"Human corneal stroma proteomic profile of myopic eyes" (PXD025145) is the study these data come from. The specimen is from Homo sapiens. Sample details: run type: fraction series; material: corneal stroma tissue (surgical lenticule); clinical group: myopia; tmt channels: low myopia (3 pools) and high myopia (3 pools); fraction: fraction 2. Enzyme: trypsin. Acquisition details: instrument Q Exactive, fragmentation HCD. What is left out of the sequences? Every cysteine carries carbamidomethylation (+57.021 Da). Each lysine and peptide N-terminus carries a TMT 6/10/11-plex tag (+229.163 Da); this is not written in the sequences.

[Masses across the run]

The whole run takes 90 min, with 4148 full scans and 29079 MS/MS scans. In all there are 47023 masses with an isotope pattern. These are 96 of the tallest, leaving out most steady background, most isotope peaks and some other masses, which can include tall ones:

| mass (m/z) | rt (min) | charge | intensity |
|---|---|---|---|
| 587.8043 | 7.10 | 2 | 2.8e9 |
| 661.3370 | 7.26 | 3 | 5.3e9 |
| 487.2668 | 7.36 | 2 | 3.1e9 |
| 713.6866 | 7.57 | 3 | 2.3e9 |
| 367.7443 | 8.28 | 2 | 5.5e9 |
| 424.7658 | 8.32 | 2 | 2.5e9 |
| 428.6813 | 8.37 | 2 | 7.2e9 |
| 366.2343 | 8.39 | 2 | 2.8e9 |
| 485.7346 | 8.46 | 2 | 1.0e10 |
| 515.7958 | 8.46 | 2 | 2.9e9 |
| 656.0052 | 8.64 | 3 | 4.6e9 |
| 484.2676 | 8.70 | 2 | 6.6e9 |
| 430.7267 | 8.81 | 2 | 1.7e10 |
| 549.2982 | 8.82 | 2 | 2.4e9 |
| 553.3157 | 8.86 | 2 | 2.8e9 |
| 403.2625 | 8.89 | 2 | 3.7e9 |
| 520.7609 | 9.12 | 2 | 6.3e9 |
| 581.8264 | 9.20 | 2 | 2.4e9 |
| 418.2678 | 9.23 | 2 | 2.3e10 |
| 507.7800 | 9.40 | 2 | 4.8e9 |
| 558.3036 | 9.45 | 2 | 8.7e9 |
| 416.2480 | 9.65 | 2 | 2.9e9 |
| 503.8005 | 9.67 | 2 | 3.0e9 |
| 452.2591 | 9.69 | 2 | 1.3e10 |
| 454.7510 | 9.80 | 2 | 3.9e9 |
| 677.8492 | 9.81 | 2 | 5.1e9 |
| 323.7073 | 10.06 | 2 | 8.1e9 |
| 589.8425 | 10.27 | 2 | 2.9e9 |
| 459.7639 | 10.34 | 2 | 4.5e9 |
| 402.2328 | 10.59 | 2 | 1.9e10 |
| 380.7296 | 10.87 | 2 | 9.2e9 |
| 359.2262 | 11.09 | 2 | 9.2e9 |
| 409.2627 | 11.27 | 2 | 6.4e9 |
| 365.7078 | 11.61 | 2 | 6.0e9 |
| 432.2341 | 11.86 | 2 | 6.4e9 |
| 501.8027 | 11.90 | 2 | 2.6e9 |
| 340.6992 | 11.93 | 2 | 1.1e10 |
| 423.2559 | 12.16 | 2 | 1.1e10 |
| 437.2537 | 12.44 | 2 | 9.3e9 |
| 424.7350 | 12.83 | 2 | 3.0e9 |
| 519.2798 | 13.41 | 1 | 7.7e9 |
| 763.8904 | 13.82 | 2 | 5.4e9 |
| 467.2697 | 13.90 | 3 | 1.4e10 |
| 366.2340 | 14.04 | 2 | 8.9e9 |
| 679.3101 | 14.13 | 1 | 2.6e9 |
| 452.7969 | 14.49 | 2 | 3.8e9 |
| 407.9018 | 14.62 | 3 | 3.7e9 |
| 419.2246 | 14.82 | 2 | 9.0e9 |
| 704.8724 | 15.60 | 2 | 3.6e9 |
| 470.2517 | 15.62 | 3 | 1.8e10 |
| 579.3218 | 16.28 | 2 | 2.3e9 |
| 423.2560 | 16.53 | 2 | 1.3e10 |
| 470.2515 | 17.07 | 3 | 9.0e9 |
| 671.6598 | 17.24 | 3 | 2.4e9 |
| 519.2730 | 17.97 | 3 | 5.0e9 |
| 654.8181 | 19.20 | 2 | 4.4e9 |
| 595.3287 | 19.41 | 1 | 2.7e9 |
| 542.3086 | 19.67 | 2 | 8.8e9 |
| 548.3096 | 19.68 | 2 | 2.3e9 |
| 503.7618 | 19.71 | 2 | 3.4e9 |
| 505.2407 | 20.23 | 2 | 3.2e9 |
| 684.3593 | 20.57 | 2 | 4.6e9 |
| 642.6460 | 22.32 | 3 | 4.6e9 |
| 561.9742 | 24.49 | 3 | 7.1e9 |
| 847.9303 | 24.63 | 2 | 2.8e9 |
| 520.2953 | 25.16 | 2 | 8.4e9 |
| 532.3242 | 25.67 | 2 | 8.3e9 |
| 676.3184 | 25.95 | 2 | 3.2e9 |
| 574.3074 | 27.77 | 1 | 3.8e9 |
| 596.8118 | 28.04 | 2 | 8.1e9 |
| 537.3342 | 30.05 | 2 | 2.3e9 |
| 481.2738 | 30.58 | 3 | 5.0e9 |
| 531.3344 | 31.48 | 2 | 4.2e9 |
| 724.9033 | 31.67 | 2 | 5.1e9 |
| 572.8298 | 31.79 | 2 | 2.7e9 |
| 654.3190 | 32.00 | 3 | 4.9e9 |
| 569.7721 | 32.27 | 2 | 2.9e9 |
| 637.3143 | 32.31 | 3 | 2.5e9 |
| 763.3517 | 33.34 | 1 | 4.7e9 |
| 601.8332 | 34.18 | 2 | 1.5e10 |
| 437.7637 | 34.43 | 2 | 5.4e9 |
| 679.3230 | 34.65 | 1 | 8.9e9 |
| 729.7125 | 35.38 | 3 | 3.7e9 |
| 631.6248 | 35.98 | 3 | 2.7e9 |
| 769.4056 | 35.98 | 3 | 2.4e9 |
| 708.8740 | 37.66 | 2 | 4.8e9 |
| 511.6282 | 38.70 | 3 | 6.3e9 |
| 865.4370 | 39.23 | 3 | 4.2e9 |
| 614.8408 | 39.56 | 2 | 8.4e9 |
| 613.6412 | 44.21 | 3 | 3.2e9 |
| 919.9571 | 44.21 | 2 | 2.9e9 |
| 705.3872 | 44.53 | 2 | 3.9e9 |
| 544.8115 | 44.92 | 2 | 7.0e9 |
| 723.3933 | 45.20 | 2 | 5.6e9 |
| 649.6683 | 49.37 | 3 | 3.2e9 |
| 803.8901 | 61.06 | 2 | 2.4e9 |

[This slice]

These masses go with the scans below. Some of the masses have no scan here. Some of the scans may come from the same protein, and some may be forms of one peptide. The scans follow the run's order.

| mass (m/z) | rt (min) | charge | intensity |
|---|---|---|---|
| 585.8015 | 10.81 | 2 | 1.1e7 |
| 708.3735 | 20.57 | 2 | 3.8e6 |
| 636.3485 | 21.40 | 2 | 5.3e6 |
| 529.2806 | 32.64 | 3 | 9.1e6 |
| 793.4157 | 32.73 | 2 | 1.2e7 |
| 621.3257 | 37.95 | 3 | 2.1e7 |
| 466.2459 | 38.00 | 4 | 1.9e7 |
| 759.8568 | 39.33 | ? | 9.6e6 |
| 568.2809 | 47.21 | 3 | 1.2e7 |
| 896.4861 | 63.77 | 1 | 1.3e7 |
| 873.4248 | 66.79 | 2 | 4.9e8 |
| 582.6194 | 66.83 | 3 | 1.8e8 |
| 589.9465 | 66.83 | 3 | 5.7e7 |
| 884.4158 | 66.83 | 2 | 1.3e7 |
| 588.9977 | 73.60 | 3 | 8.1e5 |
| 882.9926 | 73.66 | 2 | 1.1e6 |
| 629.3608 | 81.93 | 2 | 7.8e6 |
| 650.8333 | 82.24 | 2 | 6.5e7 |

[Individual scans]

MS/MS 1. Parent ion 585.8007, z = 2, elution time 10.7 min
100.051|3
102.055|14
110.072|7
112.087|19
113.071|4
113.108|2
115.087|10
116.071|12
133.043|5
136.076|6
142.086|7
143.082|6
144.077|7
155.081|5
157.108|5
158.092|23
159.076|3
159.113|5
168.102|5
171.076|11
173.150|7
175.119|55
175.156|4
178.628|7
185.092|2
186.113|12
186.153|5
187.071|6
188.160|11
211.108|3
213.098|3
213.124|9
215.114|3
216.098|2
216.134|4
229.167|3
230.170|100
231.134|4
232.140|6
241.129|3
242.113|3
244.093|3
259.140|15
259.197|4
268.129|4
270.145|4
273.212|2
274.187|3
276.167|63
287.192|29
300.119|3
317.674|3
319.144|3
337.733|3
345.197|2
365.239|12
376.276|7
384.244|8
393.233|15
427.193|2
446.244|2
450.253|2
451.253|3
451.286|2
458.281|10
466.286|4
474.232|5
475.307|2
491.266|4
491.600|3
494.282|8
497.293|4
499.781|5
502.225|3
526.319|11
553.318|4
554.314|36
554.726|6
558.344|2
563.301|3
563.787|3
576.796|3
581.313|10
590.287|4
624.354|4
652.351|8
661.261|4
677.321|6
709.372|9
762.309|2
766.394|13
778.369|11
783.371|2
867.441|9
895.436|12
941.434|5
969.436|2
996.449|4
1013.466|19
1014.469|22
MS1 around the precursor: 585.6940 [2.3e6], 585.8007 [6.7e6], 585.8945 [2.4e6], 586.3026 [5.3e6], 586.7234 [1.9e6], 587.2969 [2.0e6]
Best match: YTSAGGETR
Confidence: near certain
Source protein: Tenascin-N (TNN, Q9UQP3)
Labelled peaks: 102.055 (immonium E); 112.087 (immonium R-NH3); 136.076 (immonium Y); 157.108 (y1-H2O); 158.092 (y1-NH3); 175.119 (y1); 216.098 (internal-SAG); 230.170 (whole tag); 244.093 (internal-GGE); 259.140 (y2-NH3); 276.167 (y2); 365.239 (a1); 393.233 (b1); 466.286 (a2); 494.282 (b2); 502.225 (y5-NH3); 553.318 (a3); 563.301 (b3-H2O); 576.796 (parent-H2O++); 581.313 (b3); 590.287 (y6); 624.354 (a4); 652.351 (b4); 677.321 (y7); 709.372 (b5); 766.394 (b6); 778.369 (y8); 867.441 (a7); 895.436 (b7)

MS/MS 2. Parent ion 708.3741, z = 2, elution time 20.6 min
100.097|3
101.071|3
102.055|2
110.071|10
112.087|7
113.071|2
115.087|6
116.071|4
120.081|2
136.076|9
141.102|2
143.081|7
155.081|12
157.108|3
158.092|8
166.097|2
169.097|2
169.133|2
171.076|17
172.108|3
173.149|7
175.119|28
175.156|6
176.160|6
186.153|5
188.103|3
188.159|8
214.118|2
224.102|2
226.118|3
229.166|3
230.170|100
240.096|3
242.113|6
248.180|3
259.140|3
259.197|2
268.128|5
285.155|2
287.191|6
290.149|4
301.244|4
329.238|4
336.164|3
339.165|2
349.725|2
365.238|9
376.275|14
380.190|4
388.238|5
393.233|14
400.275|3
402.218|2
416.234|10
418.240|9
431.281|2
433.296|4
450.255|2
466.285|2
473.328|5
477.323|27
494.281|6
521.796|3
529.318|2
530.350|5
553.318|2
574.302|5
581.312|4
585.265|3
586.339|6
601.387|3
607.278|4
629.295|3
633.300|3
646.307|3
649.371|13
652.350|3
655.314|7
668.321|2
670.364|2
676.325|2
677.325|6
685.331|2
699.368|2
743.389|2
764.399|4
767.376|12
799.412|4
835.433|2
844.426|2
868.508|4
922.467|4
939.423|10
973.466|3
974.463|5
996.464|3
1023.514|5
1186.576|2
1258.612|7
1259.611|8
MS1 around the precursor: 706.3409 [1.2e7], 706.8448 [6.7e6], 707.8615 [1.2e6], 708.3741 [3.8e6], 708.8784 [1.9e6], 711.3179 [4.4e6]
Best match: YTSADGDTK
Confidence: near certain
Source protein: Tenascin-N (TNN, Q9UQP3)
Labelled peaks: 136.076 (immonium Y); 230.170 (whole tag); 365.238 (a1); 376.275 (y1); 393.233 (b1); 466.285 (a2); 477.323 (y2); 494.281 (b2); 553.318 (a3); 581.312 (b3); 649.371 (y4); 652.350 (b4); 699.368 (parent-H2O++); 764.399 (y5); 767.376 (b5); 835.433 (y6); 922.467 (y7); 939.423 (b7); 1023.514 (y8)

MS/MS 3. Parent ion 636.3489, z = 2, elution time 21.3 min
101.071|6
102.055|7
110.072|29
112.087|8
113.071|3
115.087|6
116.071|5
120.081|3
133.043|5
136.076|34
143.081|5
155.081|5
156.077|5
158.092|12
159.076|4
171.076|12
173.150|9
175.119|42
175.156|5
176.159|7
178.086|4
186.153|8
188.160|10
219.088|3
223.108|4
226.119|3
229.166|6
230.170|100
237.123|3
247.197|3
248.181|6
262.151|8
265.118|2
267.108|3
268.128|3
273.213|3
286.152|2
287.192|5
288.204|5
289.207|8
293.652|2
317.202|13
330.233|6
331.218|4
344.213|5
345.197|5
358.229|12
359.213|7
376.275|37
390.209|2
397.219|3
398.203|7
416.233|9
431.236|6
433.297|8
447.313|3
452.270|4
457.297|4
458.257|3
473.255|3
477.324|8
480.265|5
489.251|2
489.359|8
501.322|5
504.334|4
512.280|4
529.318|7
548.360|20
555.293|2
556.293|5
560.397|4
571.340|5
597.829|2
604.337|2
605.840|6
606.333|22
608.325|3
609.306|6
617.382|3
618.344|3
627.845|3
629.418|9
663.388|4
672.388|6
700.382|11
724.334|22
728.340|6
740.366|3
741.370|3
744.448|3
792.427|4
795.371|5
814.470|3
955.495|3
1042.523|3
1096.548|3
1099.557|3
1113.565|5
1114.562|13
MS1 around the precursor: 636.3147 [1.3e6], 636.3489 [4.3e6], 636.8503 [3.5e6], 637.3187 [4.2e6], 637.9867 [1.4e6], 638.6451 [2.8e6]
Best match: SYEDATK
Confidence: near certain
Source protein: Replication protein A 70 kDa DNA-binding subunit (RPA1, P27694)
Labelled peaks: 102.055 (immonium E); 136.076 (immonium Y); 230.170 (whole tag); 289.207 (a1); 317.202 (b1); 376.275 (y1); 452.270 (a2); 477.324 (y2); 480.265 (b2); 548.360 (y3); 609.306 (b3); 663.388 (y4); 724.334 (b4); 792.427 (y5); 795.371 (b5); 955.495 (y6)

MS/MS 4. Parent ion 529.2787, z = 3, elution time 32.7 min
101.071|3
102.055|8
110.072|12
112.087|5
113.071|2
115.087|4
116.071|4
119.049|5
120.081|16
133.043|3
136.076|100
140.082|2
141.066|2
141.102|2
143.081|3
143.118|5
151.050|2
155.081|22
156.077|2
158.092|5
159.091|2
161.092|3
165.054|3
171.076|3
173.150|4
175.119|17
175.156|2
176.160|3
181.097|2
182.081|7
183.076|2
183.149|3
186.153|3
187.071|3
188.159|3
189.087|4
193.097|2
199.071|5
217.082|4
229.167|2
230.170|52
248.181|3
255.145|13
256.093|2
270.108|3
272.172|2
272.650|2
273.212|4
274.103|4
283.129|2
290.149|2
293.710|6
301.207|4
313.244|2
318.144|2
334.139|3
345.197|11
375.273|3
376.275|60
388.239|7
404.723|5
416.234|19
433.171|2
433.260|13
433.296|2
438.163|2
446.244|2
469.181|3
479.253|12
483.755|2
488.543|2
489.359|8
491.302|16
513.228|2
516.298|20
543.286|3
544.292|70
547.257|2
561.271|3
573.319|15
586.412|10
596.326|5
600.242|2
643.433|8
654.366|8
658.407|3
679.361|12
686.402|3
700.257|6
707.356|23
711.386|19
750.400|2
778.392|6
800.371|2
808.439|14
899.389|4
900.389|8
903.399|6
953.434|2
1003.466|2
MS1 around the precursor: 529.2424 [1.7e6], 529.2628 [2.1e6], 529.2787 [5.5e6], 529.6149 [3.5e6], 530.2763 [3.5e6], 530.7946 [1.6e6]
Best match: DAQYAPGYDK
Confidence: near certain
Source protein: Complement factor B (CFB, P00751)
Labelled peaks: 101.071 (immonium Q); 136.076 (immonium Y); 155.081 (internal-PG); 230.170 (whole tag); 318.144 (internal-PGY); 345.197 (b1); 376.275 (y1); 388.239 (a2); 404.723 (y5++); 416.234 (b2); 433.171 (internal-PGYD); 491.302 (y2); 516.298 (a3); 544.292 (b3); 654.366 (y3); 679.361 (a4); 707.356 (b4); 711.386 (y4); 750.400 (a5); 778.392 (b5); 808.439 (y5)

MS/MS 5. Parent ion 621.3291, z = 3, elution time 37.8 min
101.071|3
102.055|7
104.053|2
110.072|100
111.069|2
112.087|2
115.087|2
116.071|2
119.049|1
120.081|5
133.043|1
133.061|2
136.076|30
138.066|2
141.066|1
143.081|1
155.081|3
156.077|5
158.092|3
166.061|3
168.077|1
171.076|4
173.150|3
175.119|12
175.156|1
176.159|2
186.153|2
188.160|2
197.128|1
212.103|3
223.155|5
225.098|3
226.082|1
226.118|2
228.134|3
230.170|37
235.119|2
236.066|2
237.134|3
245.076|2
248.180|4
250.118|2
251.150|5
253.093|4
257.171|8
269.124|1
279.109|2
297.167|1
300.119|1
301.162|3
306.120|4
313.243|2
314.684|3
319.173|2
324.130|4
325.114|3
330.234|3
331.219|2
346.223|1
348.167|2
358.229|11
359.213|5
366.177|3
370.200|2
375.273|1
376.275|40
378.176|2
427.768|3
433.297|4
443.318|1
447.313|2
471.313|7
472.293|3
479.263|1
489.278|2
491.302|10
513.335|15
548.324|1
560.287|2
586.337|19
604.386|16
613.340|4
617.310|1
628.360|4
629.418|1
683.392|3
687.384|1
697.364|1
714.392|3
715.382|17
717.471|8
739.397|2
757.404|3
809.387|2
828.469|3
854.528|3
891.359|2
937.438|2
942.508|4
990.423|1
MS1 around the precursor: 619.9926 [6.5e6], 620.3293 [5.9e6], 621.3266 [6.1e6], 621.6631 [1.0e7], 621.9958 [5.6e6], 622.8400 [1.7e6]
Best match: QLN[Deamidated]EINYEDHK
Confidence: very likely
Source protein: Complement factor B (CFB, P00751)
Labelled peaks: 101.071 (immonium Q); 102.055 (immonium E); 110.072 (immonium H); 136.076 (immonium Y); 225.098 (internal-DH-CO); 228.134 (internal-IN); 230.170 (whole tag); 245.076 (internal-N[Deamidated]E); 253.093 (internal-DH); 257.171 (y2++); 314.684 (y3++); 330.234 (a1); 358.229 (b1); 370.200 (y4-H2O++); 376.275 (y1); 443.318 (a2); 471.313 (b2); 513.335 (y2); 586.337 (b3); 628.360 (y3); 687.384 (a4); 697.364 (b4-H2O); 715.382 (b4); 739.397 (y4-H2O); 757.404 (y4); 828.469 (b5); 942.508 (b6)

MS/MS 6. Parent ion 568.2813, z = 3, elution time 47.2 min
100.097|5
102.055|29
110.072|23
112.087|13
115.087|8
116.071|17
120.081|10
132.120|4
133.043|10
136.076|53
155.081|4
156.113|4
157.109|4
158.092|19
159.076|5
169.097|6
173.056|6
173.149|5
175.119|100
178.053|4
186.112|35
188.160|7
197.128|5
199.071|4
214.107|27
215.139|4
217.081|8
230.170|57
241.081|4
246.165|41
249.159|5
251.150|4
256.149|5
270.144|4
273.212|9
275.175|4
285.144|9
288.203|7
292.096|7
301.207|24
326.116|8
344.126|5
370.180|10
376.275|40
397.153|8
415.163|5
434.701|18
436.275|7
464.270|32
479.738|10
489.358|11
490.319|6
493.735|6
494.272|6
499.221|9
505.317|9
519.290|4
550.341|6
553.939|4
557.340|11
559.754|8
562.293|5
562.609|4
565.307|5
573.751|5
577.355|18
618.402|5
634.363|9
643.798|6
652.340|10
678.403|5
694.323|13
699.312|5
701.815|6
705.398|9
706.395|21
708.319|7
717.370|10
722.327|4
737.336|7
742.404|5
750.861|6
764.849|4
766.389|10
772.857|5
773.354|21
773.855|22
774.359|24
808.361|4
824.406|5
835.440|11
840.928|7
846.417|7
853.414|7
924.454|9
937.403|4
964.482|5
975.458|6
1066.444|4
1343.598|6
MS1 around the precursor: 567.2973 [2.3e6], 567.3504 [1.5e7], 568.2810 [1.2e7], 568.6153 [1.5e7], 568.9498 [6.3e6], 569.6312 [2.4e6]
Best match: AYLEEECPATLR plus a sodium ion in place of a proton (+21.982 Da), site not determined
Confidence: very likely
Source protein: Zinc-alpha-2-glycoprotein (AZGP1, P25311)
Labelled peaks: 102.055 (immonium E); 112.087 (immonium R-NH3); 133.043 (immonium C(cam)); 136.076 (immonium Y); 157.109 (y1-H2O); 158.092 (y1-NH3); 175.119 (y1); 230.170 (whole tag); 270.144 (internal-PAT); 273.212 (a1); 288.203 (y2); 301.207 (b1); 434.701 (y7++); 436.275 (a2); 464.270 (b2); 499.221 (y8++); 557.340 (y5); 562.609 (parent-NH3+++); 577.355 (b3); 678.403 (a4); 701.815 (y11++); 706.395 (b4); 717.370 (y6); 835.440 (b5)

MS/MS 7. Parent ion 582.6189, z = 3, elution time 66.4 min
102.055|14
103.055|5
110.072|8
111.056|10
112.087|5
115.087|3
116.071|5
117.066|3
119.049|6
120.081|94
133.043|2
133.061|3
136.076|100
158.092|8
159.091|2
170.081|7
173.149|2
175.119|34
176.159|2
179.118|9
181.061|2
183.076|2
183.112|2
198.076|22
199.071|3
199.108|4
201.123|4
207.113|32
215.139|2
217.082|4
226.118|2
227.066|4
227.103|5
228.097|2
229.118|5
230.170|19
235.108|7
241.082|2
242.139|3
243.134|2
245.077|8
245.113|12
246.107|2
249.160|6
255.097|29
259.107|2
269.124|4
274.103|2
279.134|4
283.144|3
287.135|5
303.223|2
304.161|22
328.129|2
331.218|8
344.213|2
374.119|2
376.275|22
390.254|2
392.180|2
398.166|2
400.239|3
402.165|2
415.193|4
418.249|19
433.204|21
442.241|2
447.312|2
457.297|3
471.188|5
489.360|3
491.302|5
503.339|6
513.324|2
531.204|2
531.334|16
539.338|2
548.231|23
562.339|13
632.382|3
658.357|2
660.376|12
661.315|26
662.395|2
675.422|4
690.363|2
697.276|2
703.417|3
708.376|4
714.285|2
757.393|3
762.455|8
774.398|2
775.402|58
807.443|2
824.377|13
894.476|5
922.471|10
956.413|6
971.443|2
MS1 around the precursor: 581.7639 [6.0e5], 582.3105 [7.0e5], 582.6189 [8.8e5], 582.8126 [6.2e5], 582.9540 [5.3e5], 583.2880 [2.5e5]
Best match: TSLEDFYLDEER
Confidence: near certain
Source protein: Pigment epithelium-derived factor (SERPINF1, P36955)
Labelled peaks: 102.055 (immonium E); 112.087 (immonium R-NH3); 120.081 (immonium F); 136.076 (immonium Y); 158.092 (y1-NH3); 175.119 (y1); 183.112 (internal-SL-H2O); 201.123 (internal-SL); 215.139 (internal-LE-CO); 217.082 (internal-ED-CO); 227.066 (internal-ED-H2O); 229.118 (internal-LD); 230.170 (whole tag); 243.134 (internal-LE); 245.077 (internal-ED); 287.135 (y2-NH3); 303.223 (a1); 304.161 (y2); 331.218 (b1); 374.119 (internal-DEE); 390.254 (a2); 392.180 (internal-YLD); 400.239 (b2-H2O); 415.193 (y3-H2O); 418.249 (b2); 433.204 (y3); 503.339 (a3); 513.324 (b3-H2O); 531.204 (y4-NH3); 531.334 (b3); 548.231 (y4); 632.382 (a4); 660.376 (b4); 661.315 (y5); 757.393 (b5-H2O); 775.402 (b5); 824.377 (y6); 894.476 (a6); 922.471 (b6); 971.443 (y7)

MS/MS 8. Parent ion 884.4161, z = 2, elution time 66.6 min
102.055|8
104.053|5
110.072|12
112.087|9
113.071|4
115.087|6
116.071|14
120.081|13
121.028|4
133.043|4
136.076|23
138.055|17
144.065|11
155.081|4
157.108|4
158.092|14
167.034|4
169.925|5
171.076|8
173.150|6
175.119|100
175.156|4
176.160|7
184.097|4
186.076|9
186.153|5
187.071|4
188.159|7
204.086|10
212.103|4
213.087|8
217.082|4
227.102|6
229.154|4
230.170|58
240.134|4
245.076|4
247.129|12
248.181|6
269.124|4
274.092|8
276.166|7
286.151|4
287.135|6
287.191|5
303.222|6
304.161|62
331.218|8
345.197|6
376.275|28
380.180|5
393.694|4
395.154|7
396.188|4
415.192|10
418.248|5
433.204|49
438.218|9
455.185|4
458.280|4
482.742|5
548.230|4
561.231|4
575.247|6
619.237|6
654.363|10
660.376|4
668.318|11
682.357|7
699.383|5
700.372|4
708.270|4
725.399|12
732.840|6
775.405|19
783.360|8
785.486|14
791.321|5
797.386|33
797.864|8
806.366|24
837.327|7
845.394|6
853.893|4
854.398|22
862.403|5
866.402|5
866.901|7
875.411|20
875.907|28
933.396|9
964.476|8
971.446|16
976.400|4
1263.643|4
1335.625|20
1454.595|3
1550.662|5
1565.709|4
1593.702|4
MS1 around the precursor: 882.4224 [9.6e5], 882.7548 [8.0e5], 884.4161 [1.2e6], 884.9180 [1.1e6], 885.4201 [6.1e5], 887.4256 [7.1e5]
Compared with scan 7, this peptide measures about 21.98 Da heavier. Recurring here: scan 7's b1, b2, y1, y2, y3, y4 and y7. Moved by the same mass: scan 7's b4 to 682.357, b5 to 797.386.
Best match: TSLEDFYLDEER with a sodium ion in place of a proton (+21.982 Da) (unlocalised)
Confidence: very likely
Source protein: Pigment epithelium-derived factor (SERPINF1, P36955)
Labelled peaks: 102.055 (immonium E); 112.087 (immonium R-NH3); 120.081 (immonium F); 136.076 (immonium Y); 157.108 (y1-H2O); 158.092 (y1-NH3); 175.119 (y1); 217.082 (internal-DE-CO); 230.170 (whole tag); 245.076 (internal-DE); 286.151 (y2-H2O); 287.135 (y2-NH3); 303.222 (a1); 304.161 (y2); 331.218 (b1); 415.192 (y3-H2O); 418.248 (b2); 433.204 (y3); 548.230 (y4); 654.363 (a4); 682.357 (b4); 797.386 (b5); 806.366 (y6-H2O); 875.411 (parent-H2O++); 875.907 (parent-NH3++); 971.446 (y7); 1335.625 (b9); 1565.709 (a11); 1593.702 (b11)

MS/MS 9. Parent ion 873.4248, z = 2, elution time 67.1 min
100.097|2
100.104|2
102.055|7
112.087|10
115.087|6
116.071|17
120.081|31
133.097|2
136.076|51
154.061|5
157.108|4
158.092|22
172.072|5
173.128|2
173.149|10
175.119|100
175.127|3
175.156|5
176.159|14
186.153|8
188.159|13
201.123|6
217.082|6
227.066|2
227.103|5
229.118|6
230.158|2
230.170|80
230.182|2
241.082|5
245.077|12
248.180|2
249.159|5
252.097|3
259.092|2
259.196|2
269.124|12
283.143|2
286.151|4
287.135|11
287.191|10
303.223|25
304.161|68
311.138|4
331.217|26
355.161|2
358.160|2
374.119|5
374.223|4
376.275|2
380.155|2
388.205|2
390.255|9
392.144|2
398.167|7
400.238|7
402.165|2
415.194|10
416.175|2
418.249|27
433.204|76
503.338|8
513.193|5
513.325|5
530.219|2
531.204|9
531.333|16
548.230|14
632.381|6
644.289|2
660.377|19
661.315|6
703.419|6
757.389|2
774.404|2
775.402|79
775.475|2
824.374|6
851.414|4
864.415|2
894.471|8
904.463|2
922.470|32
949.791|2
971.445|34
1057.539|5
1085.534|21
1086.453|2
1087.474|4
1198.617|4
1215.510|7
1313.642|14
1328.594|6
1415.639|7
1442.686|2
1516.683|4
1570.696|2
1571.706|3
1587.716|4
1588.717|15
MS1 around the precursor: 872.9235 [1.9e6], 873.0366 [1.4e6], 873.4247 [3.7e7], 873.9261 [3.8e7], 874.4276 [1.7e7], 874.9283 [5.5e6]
The same neutral mass as scan 7, at another charge. The peaks in common include scan 7's b6, y1, y2, y3, y4, y5, y6 and y7.
Best match: TSLEDFYLDEER
Confidence: near certain
Source protein: Pigment epithelium-derived factor (SERPINF1, P36955)
Labelled peaks: 102.055 (immonium E); 112.087 (immonium R-NH3); 120.081 (immonium F); 136.076 (immonium Y); 157.108 (y1-H2O); 158.092 (y1-NH3); 173.128 (internal-SL-CO); 175.119 (y1); 201.123 (internal-SL); 217.082 (internal-ED-CO); 227.066 (internal-ED-H2O); 229.118 (internal-LD); 230.170 (whole tag); 241.082 (internal-EE-H2O); 245.077 (internal-ED); 259.092 (internal-EE); 283.143 (internal-FY-CO); 286.151 (y2-H2O); 287.135 (y2-NH3); 303.223 (a1); 304.161 (y2); 311.138 (internal-FY); 331.217 (b1); 358.160 (internal-LED); 374.119 (internal-DEE); 390.255 (a2); 392.144 (internal-EDF); 400.238 (b2-H2O); 415.194 (y3-H2O); 416.175 (y3-NH3); 418.249 (b2); 433.204 (y3); 503.338 (a3); 513.325 (b3-H2O); 530.219 (y4-H2O); 531.204 (y4-NH3); 531.333 (b3); 548.230 (y4); 632.381 (a4); 644.289 (y5-NH3); 660.377 (b4); 661.315 (y5); 757.389 (b5-H2O); 775.402 (b5); 824.374 (y6); 864.415 (parent-H2O++); 894.471 (a6); 904.463 (b6-H2O); 922.470 (b6); 971.445 (y7); 1057.539 (a7); 1085.534 (b7); 1198.617 (b8); 1215.510 (y9); 1313.642 (b9); 1328.594 (y10); 1415.639 (y11); 1442.686 (b10)

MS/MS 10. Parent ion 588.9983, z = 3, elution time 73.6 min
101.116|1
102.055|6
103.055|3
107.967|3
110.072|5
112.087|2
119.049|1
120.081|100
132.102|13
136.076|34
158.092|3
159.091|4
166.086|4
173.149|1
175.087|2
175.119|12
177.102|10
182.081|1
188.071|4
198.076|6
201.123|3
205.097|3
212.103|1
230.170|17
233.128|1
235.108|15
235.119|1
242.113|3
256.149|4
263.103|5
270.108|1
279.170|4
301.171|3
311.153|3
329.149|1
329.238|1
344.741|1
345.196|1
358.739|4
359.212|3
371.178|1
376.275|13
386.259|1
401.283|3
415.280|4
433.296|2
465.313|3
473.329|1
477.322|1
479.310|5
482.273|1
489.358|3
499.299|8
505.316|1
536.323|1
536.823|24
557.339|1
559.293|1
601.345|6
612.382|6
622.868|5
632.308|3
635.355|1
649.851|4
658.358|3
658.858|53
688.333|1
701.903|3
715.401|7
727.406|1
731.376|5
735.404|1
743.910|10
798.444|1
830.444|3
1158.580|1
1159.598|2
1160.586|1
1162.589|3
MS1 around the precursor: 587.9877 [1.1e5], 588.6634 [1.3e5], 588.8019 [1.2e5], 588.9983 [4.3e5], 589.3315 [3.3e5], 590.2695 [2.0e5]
Best match: EKLQDEDLGFL
Confidence: near certain
Source protein: Complement factor B (CFB, P00751)
Labelled peaks: 102.055 (immonium E); 120.081 (immonium F); 132.102 (y1); 177.102 (internal-GF-CO); 205.097 (internal-GF); 230.170 (whole tag); 279.170 (y2); 358.739 (b2++); 359.212 (b1); 415.280 (b3++); 479.310 (b4++); 536.823 (b5++); 601.345 (b6++); 649.851 (b7-H2O++); 658.858 (b7++); 715.401 (b8++); 735.404 (b9-NH3++); 743.910 (b9++)

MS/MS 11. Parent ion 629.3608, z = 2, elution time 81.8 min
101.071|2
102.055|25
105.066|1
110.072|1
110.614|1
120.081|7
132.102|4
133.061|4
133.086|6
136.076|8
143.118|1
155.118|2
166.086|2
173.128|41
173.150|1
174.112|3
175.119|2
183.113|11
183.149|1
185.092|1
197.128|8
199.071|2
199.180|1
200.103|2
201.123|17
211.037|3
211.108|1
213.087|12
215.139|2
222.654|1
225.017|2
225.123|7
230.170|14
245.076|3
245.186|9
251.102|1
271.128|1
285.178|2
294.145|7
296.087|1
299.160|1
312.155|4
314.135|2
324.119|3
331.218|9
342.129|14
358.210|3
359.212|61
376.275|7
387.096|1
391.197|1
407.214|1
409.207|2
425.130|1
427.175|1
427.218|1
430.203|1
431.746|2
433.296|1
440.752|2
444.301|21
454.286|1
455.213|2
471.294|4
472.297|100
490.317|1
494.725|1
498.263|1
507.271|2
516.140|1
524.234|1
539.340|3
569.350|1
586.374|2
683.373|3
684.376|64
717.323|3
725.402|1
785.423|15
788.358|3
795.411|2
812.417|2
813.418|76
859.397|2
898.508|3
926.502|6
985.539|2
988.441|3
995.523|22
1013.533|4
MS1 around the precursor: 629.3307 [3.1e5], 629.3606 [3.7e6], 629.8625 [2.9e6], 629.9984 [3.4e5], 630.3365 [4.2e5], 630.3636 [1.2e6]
Best match: EIPDEISIL
Confidence: near certain
Source protein: Pigment epithelium-derived factor (SERPINF1, P36955)
Labelled peaks: 102.055 (immonium E); 132.102 (y1); 173.128 (internal-IS-CO); 183.113 (internal-IS-H2O); 185.092 (internal-PD-CO); 201.123 (internal-IS); 213.087 (internal-PD); 230.170 (whole tag); 245.076 (internal-DE); 245.186 (y2); 324.119 (internal-PDE-H2O); 331.218 (a1); 342.129 (internal-PDE); 359.212 (b1); 444.301 (a2); 454.286 (b2-H2O); 455.213 (internal-IPDE); 472.297 (b2); 569.350 (b3); 684.376 (b4); 785.423 (a5); 795.411 (b5-H2O); 813.418 (b5); 898.508 (a6); 926.502 (b6); 985.539 (a7); 995.523 (b7-H2O); 1013.533 (b7)

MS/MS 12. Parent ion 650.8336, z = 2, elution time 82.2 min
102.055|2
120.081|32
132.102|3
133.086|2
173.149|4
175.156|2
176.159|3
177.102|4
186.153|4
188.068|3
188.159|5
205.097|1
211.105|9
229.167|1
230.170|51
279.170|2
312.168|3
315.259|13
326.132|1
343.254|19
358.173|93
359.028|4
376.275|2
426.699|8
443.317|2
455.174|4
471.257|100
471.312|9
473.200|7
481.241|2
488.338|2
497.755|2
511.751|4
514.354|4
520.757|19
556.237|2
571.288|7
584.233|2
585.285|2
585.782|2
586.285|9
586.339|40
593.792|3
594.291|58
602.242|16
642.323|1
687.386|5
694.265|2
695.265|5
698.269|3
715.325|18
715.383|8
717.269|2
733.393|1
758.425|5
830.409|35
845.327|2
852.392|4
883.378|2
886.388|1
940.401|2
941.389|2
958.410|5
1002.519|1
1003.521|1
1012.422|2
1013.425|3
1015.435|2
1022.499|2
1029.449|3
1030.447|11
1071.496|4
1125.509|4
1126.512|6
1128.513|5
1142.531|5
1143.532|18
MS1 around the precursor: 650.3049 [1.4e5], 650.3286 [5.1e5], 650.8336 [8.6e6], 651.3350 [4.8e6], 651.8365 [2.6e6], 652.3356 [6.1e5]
Best match: unknown

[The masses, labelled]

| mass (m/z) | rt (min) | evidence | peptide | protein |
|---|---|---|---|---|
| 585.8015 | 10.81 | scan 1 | YTSAGGETR | TNN |
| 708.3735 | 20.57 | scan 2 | YTSADGDTK | TNN |
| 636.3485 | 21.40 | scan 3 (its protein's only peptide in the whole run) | SYEDATK | RPA1 (rests on one peptide) |
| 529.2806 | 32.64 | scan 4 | DAQYAPGYDK | CFB |
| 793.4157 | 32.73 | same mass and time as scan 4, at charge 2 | DAQYAPGYDK | CFB |
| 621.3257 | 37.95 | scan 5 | QLN[Deamidated]EINYEDHK | CFB |
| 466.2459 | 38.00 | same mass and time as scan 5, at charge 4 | QLN[Deamidated]EINYEDHK | CFB |
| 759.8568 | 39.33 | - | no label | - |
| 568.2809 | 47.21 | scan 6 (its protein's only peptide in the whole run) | AYLEEECPATLR with a sodium ion in place of a proton (+21.982 Da) (unlocalised) | AZGP1 (rests on one peptide) |
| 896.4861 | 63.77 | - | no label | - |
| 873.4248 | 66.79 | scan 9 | TSLEDFYLDEER | SERPINF1 |
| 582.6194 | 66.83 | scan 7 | TSLEDFYLDEER | SERPINF1 |
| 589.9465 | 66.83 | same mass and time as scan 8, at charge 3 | TSLEDFYLDEER with a sodium ion in place of a proton (+21.982 Da); the site is not settled | SERPINF1 |
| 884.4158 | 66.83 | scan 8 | TSLEDFYLDEER with a sodium ion in place of a proton (+21.982 Da); the site is not settled | SERPINF1 |
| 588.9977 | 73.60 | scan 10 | EKLQDEDLGFL | CFB |
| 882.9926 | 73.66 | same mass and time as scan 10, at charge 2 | EKLQDEDLGFL | CFB |
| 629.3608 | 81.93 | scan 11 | EIPDEISIL | SERPINF1 |
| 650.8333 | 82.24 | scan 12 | no label | - |

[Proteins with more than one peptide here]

- Scans 1 and 2: 2 peptides of Tenascin-N (TNN, Q9UQP3). These scans cover residues 477-485 and 654-662 of its 1299 residues.
- Scans 4, 5 and 10: 3 peptides of Complement factor B (CFB, P00751). These scans cover residues 338-348, 659-668 and 754-764 of its 764 residues.
- Scans 7, 8, 9 and 11: 2 peptides of Pigment epithelium-derived factor (SERPINF1, P36955). These scans cover residues 198-206 and 226-237 of its 418 residues.